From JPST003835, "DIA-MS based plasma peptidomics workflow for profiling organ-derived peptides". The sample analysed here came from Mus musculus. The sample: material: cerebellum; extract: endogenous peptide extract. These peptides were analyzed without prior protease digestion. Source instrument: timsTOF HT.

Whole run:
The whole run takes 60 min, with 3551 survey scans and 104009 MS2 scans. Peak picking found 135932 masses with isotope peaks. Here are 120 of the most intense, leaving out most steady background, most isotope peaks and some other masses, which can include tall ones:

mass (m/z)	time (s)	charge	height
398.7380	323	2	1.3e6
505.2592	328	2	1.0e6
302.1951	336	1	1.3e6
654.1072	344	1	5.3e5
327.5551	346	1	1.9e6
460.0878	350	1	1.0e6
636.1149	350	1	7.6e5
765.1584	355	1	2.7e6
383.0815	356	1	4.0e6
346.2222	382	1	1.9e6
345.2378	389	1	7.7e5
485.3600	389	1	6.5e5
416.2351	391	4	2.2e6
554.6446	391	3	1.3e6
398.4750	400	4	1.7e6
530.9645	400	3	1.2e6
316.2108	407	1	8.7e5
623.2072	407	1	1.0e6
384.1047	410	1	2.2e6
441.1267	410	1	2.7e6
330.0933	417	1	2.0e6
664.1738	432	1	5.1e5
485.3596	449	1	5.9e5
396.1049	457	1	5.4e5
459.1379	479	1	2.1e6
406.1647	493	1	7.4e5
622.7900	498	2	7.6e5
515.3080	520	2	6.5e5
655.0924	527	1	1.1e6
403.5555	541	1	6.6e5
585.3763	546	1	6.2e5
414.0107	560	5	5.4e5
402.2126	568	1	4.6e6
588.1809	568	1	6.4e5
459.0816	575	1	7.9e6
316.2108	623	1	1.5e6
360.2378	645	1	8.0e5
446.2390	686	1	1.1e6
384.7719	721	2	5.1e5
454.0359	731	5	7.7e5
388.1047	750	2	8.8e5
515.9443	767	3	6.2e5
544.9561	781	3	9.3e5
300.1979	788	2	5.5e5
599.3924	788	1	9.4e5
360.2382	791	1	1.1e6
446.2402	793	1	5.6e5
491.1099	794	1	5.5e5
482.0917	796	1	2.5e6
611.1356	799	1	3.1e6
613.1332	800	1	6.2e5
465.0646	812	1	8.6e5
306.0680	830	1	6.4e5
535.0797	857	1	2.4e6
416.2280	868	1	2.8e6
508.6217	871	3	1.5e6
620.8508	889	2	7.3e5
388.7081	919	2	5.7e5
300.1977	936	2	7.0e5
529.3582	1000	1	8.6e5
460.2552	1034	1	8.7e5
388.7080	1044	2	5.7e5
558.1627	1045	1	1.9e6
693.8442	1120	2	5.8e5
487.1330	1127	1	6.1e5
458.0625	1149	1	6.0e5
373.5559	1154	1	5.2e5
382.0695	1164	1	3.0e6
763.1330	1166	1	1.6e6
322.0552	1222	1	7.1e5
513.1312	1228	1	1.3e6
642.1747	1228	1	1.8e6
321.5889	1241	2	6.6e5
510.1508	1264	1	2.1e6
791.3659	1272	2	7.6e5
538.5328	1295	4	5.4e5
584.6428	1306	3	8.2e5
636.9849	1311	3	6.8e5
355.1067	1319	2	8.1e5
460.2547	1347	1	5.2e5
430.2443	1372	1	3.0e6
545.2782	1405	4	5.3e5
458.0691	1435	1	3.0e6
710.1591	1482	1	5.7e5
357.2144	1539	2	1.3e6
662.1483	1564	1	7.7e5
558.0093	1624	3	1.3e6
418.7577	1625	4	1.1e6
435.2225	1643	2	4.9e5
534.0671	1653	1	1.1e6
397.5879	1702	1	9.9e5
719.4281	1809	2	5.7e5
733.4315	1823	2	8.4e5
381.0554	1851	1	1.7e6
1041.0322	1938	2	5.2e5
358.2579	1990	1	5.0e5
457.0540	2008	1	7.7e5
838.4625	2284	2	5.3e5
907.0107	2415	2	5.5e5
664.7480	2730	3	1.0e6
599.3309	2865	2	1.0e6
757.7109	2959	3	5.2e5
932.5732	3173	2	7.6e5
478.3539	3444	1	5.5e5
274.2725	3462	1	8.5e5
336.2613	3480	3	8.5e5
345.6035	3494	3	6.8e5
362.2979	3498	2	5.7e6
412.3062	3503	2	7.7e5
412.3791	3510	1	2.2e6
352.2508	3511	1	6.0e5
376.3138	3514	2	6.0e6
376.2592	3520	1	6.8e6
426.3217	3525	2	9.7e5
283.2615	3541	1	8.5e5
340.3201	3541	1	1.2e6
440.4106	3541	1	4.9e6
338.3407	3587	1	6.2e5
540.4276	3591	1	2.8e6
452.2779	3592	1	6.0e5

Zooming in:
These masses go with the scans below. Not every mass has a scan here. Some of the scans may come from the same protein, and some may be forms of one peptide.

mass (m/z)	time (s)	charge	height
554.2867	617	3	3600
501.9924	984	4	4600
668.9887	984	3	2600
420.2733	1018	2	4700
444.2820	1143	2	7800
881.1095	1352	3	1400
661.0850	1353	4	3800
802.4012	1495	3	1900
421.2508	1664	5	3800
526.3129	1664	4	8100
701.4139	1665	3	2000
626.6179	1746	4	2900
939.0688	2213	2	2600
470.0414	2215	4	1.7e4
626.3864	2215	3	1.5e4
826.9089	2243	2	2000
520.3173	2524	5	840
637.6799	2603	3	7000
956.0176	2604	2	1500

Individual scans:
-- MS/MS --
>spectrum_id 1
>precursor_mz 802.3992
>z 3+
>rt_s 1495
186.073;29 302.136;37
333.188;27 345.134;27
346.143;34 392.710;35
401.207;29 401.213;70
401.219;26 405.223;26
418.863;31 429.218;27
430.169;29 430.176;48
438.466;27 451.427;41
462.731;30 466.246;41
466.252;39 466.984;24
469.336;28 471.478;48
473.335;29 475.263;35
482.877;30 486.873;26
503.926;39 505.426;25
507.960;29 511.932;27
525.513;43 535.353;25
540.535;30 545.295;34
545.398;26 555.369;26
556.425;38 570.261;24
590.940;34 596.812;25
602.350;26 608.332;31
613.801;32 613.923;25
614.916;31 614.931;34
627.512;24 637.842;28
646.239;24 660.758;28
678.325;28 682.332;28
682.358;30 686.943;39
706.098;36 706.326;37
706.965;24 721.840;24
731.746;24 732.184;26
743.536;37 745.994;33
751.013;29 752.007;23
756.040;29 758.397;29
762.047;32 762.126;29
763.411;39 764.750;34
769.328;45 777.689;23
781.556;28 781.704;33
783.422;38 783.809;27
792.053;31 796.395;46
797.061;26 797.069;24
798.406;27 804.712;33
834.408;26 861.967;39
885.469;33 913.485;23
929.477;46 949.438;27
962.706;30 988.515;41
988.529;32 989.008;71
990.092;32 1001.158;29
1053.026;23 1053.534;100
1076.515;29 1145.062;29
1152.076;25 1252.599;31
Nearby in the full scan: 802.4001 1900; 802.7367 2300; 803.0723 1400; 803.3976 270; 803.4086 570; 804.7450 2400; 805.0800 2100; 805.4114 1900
Call: NWEYLGKQLQSEQPQTAAARS
Probability: 0.90
Annotation:
y3	333.188
y5	475.263
y8^2+	401.213
y9	929.477
y18^2+	988.515
y19^2+	1053.026
b3	430.169
b5	706.326
y8-18	783.422
a5	678.325
precursor-18^3+	796.395
y18^2+ 13C	989.008

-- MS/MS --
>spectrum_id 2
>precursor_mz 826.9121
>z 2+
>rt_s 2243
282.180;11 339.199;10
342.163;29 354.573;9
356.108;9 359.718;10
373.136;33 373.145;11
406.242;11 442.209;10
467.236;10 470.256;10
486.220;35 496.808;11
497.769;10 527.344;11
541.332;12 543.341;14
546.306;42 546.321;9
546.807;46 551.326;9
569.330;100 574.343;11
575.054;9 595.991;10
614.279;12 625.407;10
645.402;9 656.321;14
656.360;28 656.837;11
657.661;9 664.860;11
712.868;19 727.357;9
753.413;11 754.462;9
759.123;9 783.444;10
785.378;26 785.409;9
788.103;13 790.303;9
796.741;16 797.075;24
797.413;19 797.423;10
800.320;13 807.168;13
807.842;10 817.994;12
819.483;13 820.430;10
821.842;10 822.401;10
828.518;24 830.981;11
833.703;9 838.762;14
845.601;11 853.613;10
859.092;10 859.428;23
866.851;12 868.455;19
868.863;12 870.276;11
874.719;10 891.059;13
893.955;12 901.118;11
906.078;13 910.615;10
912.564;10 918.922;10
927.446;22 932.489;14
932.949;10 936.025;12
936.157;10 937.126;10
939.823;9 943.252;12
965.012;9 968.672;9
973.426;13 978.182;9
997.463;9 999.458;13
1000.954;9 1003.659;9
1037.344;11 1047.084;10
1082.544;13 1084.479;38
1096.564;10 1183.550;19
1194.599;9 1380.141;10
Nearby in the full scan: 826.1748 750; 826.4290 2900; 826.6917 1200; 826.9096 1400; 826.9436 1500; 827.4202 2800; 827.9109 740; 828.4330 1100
Call: [Acetyl]-GEIKVSPDYNWFR
Probability: 0.99
Annotation:
y5	785.378
y7	997.463
y8	1084.479
y9	1183.550
y10^2+	656.321
y11^2+	712.868
b3	342.163
b4	470.256
b5	569.330
b6	656.360
b7	753.413
b8	868.455
b5-18	551.326
a5	541.332

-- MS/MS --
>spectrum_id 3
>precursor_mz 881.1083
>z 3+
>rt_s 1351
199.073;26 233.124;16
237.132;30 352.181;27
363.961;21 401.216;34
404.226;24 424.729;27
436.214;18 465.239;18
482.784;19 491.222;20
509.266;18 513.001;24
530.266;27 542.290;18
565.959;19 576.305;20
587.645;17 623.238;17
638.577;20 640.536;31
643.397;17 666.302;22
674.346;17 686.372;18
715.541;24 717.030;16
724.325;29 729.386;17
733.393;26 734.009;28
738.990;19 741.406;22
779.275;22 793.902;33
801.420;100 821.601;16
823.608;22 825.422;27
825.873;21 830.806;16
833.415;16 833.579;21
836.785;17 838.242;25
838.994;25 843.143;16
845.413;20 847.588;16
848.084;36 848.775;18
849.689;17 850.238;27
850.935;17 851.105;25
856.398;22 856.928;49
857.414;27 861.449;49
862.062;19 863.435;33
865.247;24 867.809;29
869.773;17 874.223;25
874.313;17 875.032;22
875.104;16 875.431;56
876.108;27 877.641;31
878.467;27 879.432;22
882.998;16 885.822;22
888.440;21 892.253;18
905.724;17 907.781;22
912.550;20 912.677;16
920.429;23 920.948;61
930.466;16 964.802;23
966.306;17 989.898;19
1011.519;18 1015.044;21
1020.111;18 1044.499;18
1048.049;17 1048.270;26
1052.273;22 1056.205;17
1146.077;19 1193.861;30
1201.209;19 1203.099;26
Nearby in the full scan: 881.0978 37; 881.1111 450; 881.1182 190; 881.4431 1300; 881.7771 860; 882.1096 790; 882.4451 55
Call: VHNWEYLGKQLQSEQPQTAAARS
Probability: 0.90
Annotation:
y4	404.226
y6	576.305
y8	801.420
y8^2+	401.216
y9^2+	465.239
y20^2+	1146.077
y21^2+	1203.099
y22^3+	848.084
b2	237.132
b5	666.302
b14^2+	856.928
b15^2+	920.948
precursor-18^3+	875.104
precursor-17^3+	875.431

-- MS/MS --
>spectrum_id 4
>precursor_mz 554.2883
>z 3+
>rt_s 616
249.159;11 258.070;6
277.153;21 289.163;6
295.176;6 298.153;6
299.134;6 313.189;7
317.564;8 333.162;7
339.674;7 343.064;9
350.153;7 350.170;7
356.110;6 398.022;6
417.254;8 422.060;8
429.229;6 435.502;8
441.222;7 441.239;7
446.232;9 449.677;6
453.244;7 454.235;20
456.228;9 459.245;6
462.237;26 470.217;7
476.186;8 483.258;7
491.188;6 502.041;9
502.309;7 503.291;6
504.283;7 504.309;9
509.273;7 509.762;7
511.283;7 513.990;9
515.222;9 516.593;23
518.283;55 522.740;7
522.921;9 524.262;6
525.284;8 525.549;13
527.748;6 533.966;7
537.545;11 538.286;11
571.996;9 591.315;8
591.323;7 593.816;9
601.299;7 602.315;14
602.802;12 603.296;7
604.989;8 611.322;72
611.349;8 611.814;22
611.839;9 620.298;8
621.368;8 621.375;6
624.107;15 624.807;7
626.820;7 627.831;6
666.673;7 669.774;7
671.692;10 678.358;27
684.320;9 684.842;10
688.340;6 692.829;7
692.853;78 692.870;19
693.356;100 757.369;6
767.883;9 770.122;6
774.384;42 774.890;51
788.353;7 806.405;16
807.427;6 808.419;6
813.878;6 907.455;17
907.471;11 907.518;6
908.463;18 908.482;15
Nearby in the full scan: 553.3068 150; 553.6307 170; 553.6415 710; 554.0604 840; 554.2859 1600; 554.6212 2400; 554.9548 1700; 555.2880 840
Call: IYYWKTQSSSKRN
Probability: 0.99
Annotation:
y2	289.163
y3	417.254
y4	504.283
y5	591.323
y6	678.358
y6^2+	339.674
y7	806.405
y8	907.455
y8^2+	454.235
y9^2+	518.283
y10^2+	611.322
y11^2+	692.853
y11^3+	462.237
y12^2+	774.384
y12^3+	516.593
b2	277.153
y9-18^2+	509.273
y9-17^2+	509.762
y10-18^2+	602.315
y10-17^2+	602.802
a2	249.159
y11^2+ 13C	693.356
y12^2+ 13C	774.890
y8 13C	908.463

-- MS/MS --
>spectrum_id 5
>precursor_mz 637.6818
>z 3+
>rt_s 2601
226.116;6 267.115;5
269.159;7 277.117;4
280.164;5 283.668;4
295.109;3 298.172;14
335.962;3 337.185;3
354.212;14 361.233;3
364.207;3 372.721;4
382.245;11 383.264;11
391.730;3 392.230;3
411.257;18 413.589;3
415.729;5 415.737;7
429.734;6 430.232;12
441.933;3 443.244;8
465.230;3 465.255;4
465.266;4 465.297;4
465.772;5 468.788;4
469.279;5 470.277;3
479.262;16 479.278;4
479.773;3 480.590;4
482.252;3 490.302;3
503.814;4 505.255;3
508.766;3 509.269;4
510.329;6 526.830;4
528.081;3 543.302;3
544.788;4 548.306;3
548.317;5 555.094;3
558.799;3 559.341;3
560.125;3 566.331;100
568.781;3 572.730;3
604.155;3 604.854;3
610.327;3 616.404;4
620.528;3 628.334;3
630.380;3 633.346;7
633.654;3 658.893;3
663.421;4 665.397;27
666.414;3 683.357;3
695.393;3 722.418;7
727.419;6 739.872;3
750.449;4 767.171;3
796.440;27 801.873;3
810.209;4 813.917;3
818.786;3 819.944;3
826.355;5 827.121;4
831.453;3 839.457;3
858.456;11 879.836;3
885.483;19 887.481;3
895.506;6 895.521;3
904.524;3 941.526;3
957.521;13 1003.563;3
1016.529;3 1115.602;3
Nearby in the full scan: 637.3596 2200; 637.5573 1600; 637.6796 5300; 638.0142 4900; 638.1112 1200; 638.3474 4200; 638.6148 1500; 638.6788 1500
Call: SAPQKPIYMVMVPSLLH
Probability: 0.99
Annotation:
y2	269.159
y3	382.245
y4	469.279
y5	566.331
y5^2+	283.668
y6	665.397
y7	796.440
y8	895.506
b7	722.418
b8	885.483
b8^2+	443.244
b9	1016.529
b9^2+	508.766
b10	1115.602
y5-18	548.317
y14-17^2+	819.944
int(PQK)	354.212
int(PSLL)	411.257

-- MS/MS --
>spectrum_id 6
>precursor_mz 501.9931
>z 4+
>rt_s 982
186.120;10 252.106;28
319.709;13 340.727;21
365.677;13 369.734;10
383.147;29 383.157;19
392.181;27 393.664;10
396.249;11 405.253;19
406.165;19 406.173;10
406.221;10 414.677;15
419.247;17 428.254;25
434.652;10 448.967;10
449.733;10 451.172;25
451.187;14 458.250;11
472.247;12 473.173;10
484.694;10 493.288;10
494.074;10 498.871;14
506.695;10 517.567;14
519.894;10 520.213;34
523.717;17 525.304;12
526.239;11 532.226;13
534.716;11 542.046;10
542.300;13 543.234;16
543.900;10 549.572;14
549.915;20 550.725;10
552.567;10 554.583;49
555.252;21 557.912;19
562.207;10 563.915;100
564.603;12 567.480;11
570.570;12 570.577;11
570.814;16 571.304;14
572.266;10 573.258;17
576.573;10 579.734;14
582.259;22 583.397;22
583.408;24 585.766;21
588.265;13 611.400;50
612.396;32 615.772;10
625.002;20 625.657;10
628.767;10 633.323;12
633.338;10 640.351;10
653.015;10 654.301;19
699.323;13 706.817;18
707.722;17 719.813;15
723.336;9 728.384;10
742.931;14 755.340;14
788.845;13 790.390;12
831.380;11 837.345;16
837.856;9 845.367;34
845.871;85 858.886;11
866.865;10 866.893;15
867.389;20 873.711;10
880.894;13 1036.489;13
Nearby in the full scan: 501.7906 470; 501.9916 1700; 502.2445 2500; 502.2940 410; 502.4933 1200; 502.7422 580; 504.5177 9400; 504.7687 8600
Call: NHMHHEDQQVRYNALL
Probability: 0.99
Annotation:
b2	252.106
b3	383.147
b4	520.213
b6^2+	393.664
b7^2+	451.172
b10^2+	628.767
b11^2+	706.817
b13^2+	845.367
b13^3+	563.915
b14^2+	880.894
b8-17^2+	506.695

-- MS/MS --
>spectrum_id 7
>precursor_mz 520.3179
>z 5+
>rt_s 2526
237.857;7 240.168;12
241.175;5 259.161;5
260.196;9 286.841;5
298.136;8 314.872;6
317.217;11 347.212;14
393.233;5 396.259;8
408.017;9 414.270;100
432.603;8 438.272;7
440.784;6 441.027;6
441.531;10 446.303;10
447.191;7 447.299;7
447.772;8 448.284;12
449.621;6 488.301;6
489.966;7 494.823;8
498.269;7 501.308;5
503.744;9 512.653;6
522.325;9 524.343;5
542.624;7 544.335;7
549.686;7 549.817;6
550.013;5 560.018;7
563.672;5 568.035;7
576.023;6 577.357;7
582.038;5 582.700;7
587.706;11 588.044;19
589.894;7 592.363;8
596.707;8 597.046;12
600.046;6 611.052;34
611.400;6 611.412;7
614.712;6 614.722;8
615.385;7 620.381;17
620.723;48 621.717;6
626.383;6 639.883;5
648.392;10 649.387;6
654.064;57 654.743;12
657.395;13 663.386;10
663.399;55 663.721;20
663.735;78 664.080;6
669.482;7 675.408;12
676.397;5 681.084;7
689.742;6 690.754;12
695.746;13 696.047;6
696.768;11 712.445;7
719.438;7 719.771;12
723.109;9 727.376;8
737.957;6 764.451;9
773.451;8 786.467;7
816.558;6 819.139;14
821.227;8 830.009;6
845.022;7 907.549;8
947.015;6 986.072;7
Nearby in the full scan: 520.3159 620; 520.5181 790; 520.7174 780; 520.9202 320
Call: [Acetyl]-AGLPRRIIKETQRLLAEPVPGIK
Probability: 0.90
Annotation:
y2	260.196
y3	317.217
y4	414.270
b6^2+	347.212
b9^2+	524.343
b15^3+	596.707
b16^3+	620.381
b17^3+	663.399
b18^3+	695.746
y4-18	396.259
b6-18	675.408
b17-17^2+	986.072
b15^3+ 13C	597.046
b17^3+ 13C	663.735

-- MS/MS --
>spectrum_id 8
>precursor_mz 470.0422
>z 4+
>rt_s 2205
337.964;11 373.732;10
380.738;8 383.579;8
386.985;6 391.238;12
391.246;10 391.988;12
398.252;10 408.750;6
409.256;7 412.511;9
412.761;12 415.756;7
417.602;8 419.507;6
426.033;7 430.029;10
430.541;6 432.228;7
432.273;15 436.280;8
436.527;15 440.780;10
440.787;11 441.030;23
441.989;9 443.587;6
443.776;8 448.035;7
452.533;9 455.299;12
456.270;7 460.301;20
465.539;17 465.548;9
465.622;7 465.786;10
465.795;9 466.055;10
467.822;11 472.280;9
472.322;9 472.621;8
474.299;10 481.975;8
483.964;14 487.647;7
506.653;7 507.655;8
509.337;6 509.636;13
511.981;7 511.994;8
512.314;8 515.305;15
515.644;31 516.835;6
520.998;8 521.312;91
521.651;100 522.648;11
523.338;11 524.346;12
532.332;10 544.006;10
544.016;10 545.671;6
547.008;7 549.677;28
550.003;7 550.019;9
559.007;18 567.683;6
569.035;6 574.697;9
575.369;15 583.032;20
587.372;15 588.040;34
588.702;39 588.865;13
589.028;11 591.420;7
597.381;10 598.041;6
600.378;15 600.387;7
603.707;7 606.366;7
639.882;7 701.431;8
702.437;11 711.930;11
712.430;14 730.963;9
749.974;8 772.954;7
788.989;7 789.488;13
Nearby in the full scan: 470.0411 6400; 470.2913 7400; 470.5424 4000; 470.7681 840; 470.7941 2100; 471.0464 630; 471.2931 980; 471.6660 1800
Call: [Acetyl]-AGLPRRIIKETQRLLA
Probability: 0.99
Annotation:
y4	472.322
y5	600.387
y6	701.431
y15^3+	588.702
b8^2+	460.301
b9^2+	524.346
b10^2+	588.865
b13^3+	521.312
b14^3+	559.007
y4-17	455.299
y13-17^2+	788.989
b7-17	789.488
b13-17^2+	772.954
precursor-18^4+	465.539
precursor-17^4+	465.786
int(QRL)	398.252
int(IKET)	472.280
b13^3+ 13C	521.651

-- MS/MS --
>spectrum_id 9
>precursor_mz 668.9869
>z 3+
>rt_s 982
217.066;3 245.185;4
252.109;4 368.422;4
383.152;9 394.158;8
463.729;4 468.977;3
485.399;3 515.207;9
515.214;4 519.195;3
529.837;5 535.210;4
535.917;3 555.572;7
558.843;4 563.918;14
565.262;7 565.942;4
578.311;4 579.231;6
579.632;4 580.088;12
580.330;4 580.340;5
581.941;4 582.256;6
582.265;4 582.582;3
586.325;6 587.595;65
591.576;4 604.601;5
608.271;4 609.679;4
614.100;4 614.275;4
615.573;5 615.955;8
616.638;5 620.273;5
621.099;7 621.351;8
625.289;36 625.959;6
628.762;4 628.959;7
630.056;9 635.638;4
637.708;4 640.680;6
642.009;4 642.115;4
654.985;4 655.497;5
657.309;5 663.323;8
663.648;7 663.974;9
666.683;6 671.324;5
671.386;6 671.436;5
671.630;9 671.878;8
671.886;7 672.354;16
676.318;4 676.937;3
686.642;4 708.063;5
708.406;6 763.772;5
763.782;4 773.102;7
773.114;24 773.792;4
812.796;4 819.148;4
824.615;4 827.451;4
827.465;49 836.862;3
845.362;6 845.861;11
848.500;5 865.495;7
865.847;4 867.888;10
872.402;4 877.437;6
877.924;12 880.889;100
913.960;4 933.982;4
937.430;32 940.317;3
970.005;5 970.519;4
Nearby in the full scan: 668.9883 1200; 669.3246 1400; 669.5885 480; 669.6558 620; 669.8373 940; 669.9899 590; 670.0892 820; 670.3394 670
Same neutral mass as scan 6, in a different charge state and at about the same time. Shared peaks include scan 6's b2, b3, b10^2+, b13^2+ and b14^2+.
Call: NHMHHEDQQVRYNALL
Probability: 0.99
Annotation:
y2	245.185
y7	848.500
y14^2+	877.437
b2	252.109
b3	383.152
b8^2+	515.207
b9^2+	579.231
b10^2+	628.762
b13^2+	845.362
b14^2+	880.889
b15^2+	937.430
b13-17^2+	836.862
precursor-17^3+	663.323
int(HHED)	519.195
int(MHHE)	535.210
b13^2+ 13C	845.861

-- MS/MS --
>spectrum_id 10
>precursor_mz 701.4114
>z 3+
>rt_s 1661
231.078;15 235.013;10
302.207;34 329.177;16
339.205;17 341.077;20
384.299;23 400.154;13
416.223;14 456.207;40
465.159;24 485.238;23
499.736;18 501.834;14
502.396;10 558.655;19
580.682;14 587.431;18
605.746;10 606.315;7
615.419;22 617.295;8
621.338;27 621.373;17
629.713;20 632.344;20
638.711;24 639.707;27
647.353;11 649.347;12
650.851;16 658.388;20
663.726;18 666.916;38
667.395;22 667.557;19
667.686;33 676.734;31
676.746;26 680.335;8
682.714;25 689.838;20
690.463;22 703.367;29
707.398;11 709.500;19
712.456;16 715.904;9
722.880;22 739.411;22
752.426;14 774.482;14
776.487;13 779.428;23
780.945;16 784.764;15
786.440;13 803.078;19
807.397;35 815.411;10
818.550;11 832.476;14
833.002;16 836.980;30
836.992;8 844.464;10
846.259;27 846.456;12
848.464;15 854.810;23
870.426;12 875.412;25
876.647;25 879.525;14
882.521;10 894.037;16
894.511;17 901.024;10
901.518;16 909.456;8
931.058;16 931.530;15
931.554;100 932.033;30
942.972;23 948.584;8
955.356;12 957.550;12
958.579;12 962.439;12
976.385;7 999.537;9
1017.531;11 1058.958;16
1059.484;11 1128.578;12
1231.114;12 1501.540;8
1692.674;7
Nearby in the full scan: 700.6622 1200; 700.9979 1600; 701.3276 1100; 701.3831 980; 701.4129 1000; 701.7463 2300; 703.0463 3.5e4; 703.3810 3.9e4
Call: [Acetyl]-AKPTSKDSGLKEKFKILLG
Probability: 0.90
Annotation:
y3	302.207
y6	690.463
y7	818.550
y12^2+	666.916
y16^2+	882.521
y17^2+	931.058
b3	339.205
b15^2+	844.464
b16^2+	901.024
b17^2+	957.550
y13-17^2+	715.904
b16^2+ 13C	901.518

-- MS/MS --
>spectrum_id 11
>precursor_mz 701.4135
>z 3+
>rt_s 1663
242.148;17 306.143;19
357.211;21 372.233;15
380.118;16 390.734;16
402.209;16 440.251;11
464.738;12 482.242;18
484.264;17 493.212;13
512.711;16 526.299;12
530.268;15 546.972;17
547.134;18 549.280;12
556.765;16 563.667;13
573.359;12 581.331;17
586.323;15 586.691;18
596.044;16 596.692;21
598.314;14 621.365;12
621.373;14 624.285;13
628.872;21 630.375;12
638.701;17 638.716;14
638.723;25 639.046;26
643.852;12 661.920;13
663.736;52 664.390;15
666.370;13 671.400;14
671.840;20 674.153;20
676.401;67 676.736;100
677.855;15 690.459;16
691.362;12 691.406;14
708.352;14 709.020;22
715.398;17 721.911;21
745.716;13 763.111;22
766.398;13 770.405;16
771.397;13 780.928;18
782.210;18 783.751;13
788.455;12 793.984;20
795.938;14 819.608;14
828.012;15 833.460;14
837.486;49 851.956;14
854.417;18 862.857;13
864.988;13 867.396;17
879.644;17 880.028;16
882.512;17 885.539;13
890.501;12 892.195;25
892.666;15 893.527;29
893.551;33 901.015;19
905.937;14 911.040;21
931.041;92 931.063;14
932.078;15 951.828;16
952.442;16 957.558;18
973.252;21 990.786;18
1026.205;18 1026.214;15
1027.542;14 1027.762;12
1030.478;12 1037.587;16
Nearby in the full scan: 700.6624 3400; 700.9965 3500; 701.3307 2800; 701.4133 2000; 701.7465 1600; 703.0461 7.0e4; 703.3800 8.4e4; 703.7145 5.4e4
The same precursor as scan 10 and at about the same time. Shared peaks include that scan's b16^2+, b17^2+, y6, y16^2+ and y17^2+.
Call: [Acetyl]-AKPTSKDSGLKEKFKILLG
Probability: 0.90
Annotation:
y6	690.459
y16^2+	882.512
y17^2+	931.041
b2	242.148
b4	440.251
b7	770.405
b10	1027.542
b16^2+	901.015
b17^2+	957.558

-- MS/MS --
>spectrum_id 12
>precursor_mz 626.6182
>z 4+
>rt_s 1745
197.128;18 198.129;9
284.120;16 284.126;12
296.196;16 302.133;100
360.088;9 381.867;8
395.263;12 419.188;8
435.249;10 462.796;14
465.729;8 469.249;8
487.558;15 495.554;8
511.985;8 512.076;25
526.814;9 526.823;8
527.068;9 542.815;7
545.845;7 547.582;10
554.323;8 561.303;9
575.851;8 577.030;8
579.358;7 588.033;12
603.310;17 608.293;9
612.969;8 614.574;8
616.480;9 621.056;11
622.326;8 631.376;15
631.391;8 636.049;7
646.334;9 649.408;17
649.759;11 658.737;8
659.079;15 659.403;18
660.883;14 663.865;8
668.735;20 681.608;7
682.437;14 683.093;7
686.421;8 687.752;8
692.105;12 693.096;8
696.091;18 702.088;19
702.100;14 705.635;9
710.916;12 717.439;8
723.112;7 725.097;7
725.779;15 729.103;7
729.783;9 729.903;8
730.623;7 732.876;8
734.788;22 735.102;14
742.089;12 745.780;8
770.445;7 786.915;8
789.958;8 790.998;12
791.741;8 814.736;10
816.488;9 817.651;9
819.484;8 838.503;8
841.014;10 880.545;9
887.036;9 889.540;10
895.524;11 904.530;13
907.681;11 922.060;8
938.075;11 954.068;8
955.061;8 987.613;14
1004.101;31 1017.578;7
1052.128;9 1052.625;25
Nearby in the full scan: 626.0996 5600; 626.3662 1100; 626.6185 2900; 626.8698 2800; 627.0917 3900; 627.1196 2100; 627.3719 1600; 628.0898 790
Call: VPVVPERGKKDTIIKSLLVEPEG
Probability: 0.90
Annotation:
y3	302.133
y10^2+	542.815
b2	197.128
b3	296.196
b4	395.263
b10^2+	545.845
b17^3+	621.056
b18^2+	987.613
b18^3+	658.737
b20^3+	734.788
y3-18	284.126
b8-18	816.488
b17-18^2+	922.060

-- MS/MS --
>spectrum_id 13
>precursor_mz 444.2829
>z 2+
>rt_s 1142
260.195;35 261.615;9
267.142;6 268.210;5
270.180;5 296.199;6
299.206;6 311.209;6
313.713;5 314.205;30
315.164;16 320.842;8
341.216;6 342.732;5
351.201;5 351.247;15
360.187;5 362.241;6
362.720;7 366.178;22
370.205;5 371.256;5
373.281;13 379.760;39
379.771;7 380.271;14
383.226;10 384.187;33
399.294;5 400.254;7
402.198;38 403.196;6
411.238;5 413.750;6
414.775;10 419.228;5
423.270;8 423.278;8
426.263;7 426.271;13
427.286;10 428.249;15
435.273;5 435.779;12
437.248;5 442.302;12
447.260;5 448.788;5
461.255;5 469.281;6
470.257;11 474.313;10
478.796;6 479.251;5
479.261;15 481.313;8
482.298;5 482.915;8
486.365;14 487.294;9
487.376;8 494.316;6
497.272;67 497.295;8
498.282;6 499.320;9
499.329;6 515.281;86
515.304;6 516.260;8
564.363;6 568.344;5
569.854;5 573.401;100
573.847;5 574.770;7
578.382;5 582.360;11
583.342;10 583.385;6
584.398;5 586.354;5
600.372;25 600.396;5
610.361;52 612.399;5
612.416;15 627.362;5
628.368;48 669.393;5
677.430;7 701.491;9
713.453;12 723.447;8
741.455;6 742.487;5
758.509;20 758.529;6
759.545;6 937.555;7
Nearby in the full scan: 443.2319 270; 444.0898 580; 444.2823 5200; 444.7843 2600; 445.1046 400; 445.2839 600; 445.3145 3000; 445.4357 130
Call: [Acetyl]-SGKSLLLK
Probability: 0.99
Annotation:
y2	260.195
y3	373.281
y4	486.365
y5	573.401
y6	701.491
y6^2+	351.247
y7	758.509
y7^2+	379.760
b3	315.164
b4	402.198
b5	515.281
b6	628.368
b7	741.455
y6-17^2+	342.732
b4-18	384.187
b5-18	497.272
b6-18	610.361
b7-18	723.447
b7-17^2+	362.720
a6	600.372
a7	713.453
precursor-18^2+	435.273
int(SLL-18)	296.199
int(SLL)	314.205
int(KSLL)	442.302

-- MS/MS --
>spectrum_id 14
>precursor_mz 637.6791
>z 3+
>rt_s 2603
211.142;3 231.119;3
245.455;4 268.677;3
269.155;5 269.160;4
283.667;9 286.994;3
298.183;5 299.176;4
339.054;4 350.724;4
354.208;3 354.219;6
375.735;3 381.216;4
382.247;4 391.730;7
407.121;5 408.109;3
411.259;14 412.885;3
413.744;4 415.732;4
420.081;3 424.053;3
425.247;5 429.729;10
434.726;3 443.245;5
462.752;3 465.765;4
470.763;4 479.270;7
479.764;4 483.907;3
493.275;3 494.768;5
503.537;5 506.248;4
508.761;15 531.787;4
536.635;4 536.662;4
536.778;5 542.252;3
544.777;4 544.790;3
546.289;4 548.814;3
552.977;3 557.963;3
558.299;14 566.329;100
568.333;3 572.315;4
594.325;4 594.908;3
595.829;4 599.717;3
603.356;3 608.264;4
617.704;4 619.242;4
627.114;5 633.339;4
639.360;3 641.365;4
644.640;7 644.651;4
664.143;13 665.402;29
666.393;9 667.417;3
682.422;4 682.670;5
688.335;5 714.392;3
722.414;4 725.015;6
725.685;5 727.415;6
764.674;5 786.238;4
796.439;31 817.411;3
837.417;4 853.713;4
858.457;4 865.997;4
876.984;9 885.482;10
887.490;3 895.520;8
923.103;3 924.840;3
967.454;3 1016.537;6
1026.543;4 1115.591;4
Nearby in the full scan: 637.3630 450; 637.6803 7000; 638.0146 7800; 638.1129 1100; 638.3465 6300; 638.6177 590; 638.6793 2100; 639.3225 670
Same precursor as scan 5 and at about the same time. The peaks in common include that scan's b10, y2, y3, y5, y5^2+, y6, y7 and y8.
Call: SAPQKPIYMVMVPSLLH
Probability: 0.99
Annotation:
y2	269.160
y3	382.247
y5	566.329
y5^2+	283.667
y6	665.402
y7	796.439
y8	895.520
y9	1026.543
y15^2+	876.984
b7	722.414
b8	885.482
b8^2+	443.245
b9	1016.537
b9^2+	508.761
b10	1115.591
b10^2+	558.299
b8-17^2+	434.726
int(PI)	211.142
int(PSLL)	411.259
int(APQK)	425.247
int(PQKPIY)	727.415

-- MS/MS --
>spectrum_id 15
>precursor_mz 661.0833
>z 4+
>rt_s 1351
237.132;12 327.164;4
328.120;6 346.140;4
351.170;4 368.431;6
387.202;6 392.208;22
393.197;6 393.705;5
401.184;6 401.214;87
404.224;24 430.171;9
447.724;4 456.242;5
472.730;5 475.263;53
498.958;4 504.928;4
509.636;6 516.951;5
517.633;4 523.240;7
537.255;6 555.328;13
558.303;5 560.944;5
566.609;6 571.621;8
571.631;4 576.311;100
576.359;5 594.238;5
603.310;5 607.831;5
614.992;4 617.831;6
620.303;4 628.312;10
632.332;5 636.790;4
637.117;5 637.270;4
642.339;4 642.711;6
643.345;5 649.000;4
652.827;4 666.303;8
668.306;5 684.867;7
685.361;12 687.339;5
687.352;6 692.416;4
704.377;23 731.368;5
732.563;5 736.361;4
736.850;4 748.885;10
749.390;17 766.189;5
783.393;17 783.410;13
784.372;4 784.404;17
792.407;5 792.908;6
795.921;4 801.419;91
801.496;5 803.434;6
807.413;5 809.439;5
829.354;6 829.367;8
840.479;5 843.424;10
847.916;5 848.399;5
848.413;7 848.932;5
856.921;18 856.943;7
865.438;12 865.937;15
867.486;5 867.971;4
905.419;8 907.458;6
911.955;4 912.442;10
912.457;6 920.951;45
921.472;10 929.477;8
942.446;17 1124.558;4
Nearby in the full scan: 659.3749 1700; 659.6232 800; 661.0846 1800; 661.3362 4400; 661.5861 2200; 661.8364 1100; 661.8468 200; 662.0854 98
Same neutral mass as scan 3, at another charge and at about the same time. The peaks in common include that scan's b2, b5, b14^2+, b15^2+, y4, y6, y8 and y8^2+.
Call: VHNWEYLGKQLQSEQPQTAAARS
Probability: 0.99
Annotation:
y4	404.224
y5	475.263
y6	576.311
y7	704.377
y8	801.419
y8^2+	401.214
y9	929.477
b2	237.132
b4	537.255
b5	666.303
b6	829.367
b7	942.446
b10^2+	628.312
b11^2+	684.867
b12^2+	748.885
b13^2+	792.407
b14^2+	856.921
b14^3+	571.621
b15^2+	920.951
y4-17	387.202
y6-18	558.303
y7-17	687.339
y8-18	783.410
y8-17	784.404
y8-18^2+	392.208
y9-17	912.457
y9-18^2+	456.242
b13-18^2+	783.393
b14-18^2+	847.916
b14-17^2+	848.413
b15-18^2+	911.955
b15-17^2+	912.442
int(PQT)	327.164
int(NWE)	430.171
b12^2+ 13C	749.390
b13^2+ 13C	792.908

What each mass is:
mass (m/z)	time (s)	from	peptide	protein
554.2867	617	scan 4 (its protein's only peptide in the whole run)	IYYWKTQSSSKRN	Nrcam (rests on one peptide)
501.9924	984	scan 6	NHMHHEDQQVRYNALL	Atp6v1h
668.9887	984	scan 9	NHMHHEDQQVRYNALL	Atp6v1h
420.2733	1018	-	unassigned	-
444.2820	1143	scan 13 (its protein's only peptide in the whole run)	[Acetyl]-SGKSLLLK	Rab9b (rests on one peptide)
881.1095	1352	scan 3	VHNWEYLGKQLQSEQPQTAAARS	Atp6v1h
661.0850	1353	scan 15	VHNWEYLGKQLQSEQPQTAAARS	Atp6v1h
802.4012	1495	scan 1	NWEYLGKQLQSEQPQTAAARS	Atp6v1h
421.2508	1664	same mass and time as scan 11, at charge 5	[Acetyl]-AKPTSKDSGLKEKFKILLG	Tsc2
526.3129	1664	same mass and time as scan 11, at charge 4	[Acetyl]-AKPTSKDSGLKEKFKILLG	Tsc2
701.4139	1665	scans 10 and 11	[Acetyl]-AKPTSKDSGLKEKFKILLG	Tsc2
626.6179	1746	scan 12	VPVVPERGKKDTIIKSLLVEPEG	A2m
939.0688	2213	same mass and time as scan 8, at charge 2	[Acetyl]-AGLPRRIIKETQRLLA	Ube2n
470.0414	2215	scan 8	[Acetyl]-AGLPRRIIKETQRLLA	Ube2n
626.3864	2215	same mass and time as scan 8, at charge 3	[Acetyl]-AGLPRRIIKETQRLLA	Ube2n
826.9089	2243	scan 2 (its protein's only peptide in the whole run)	[Acetyl]-GEIKVSPDYNWFR	Spg21 (rests on one peptide)
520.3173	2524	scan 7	[Acetyl]-AGLPRRIIKETQRLLAEPVPGIK	Ube2n
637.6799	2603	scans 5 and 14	SAPQKPIYMVMVPSLLH	A2m
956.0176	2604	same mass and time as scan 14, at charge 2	SAPQKPIYMVMVPSLLH	A2m

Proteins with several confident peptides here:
- Scans 1, 3, 6, 9 and 15: 3 peptides of V-type proton ATPase subunit H (Atp6v1h, Q8BVE3). These scans cover residues 439-454 and 461-483 of its 483 residues.
- Scans 5, 12 and 14: 2 peptides of Alpha-2-macroglobulin-P (A2m, Q6GQT1). These scans cover residues 31-47 and 887-909 of its 1474 residues.
- Scans 7 and 8: 2 peptides of Ubiquitin-conjugating enzyme E2 N (Ube2n, P61089). These scans cover residues 2-24 of its 152 residues.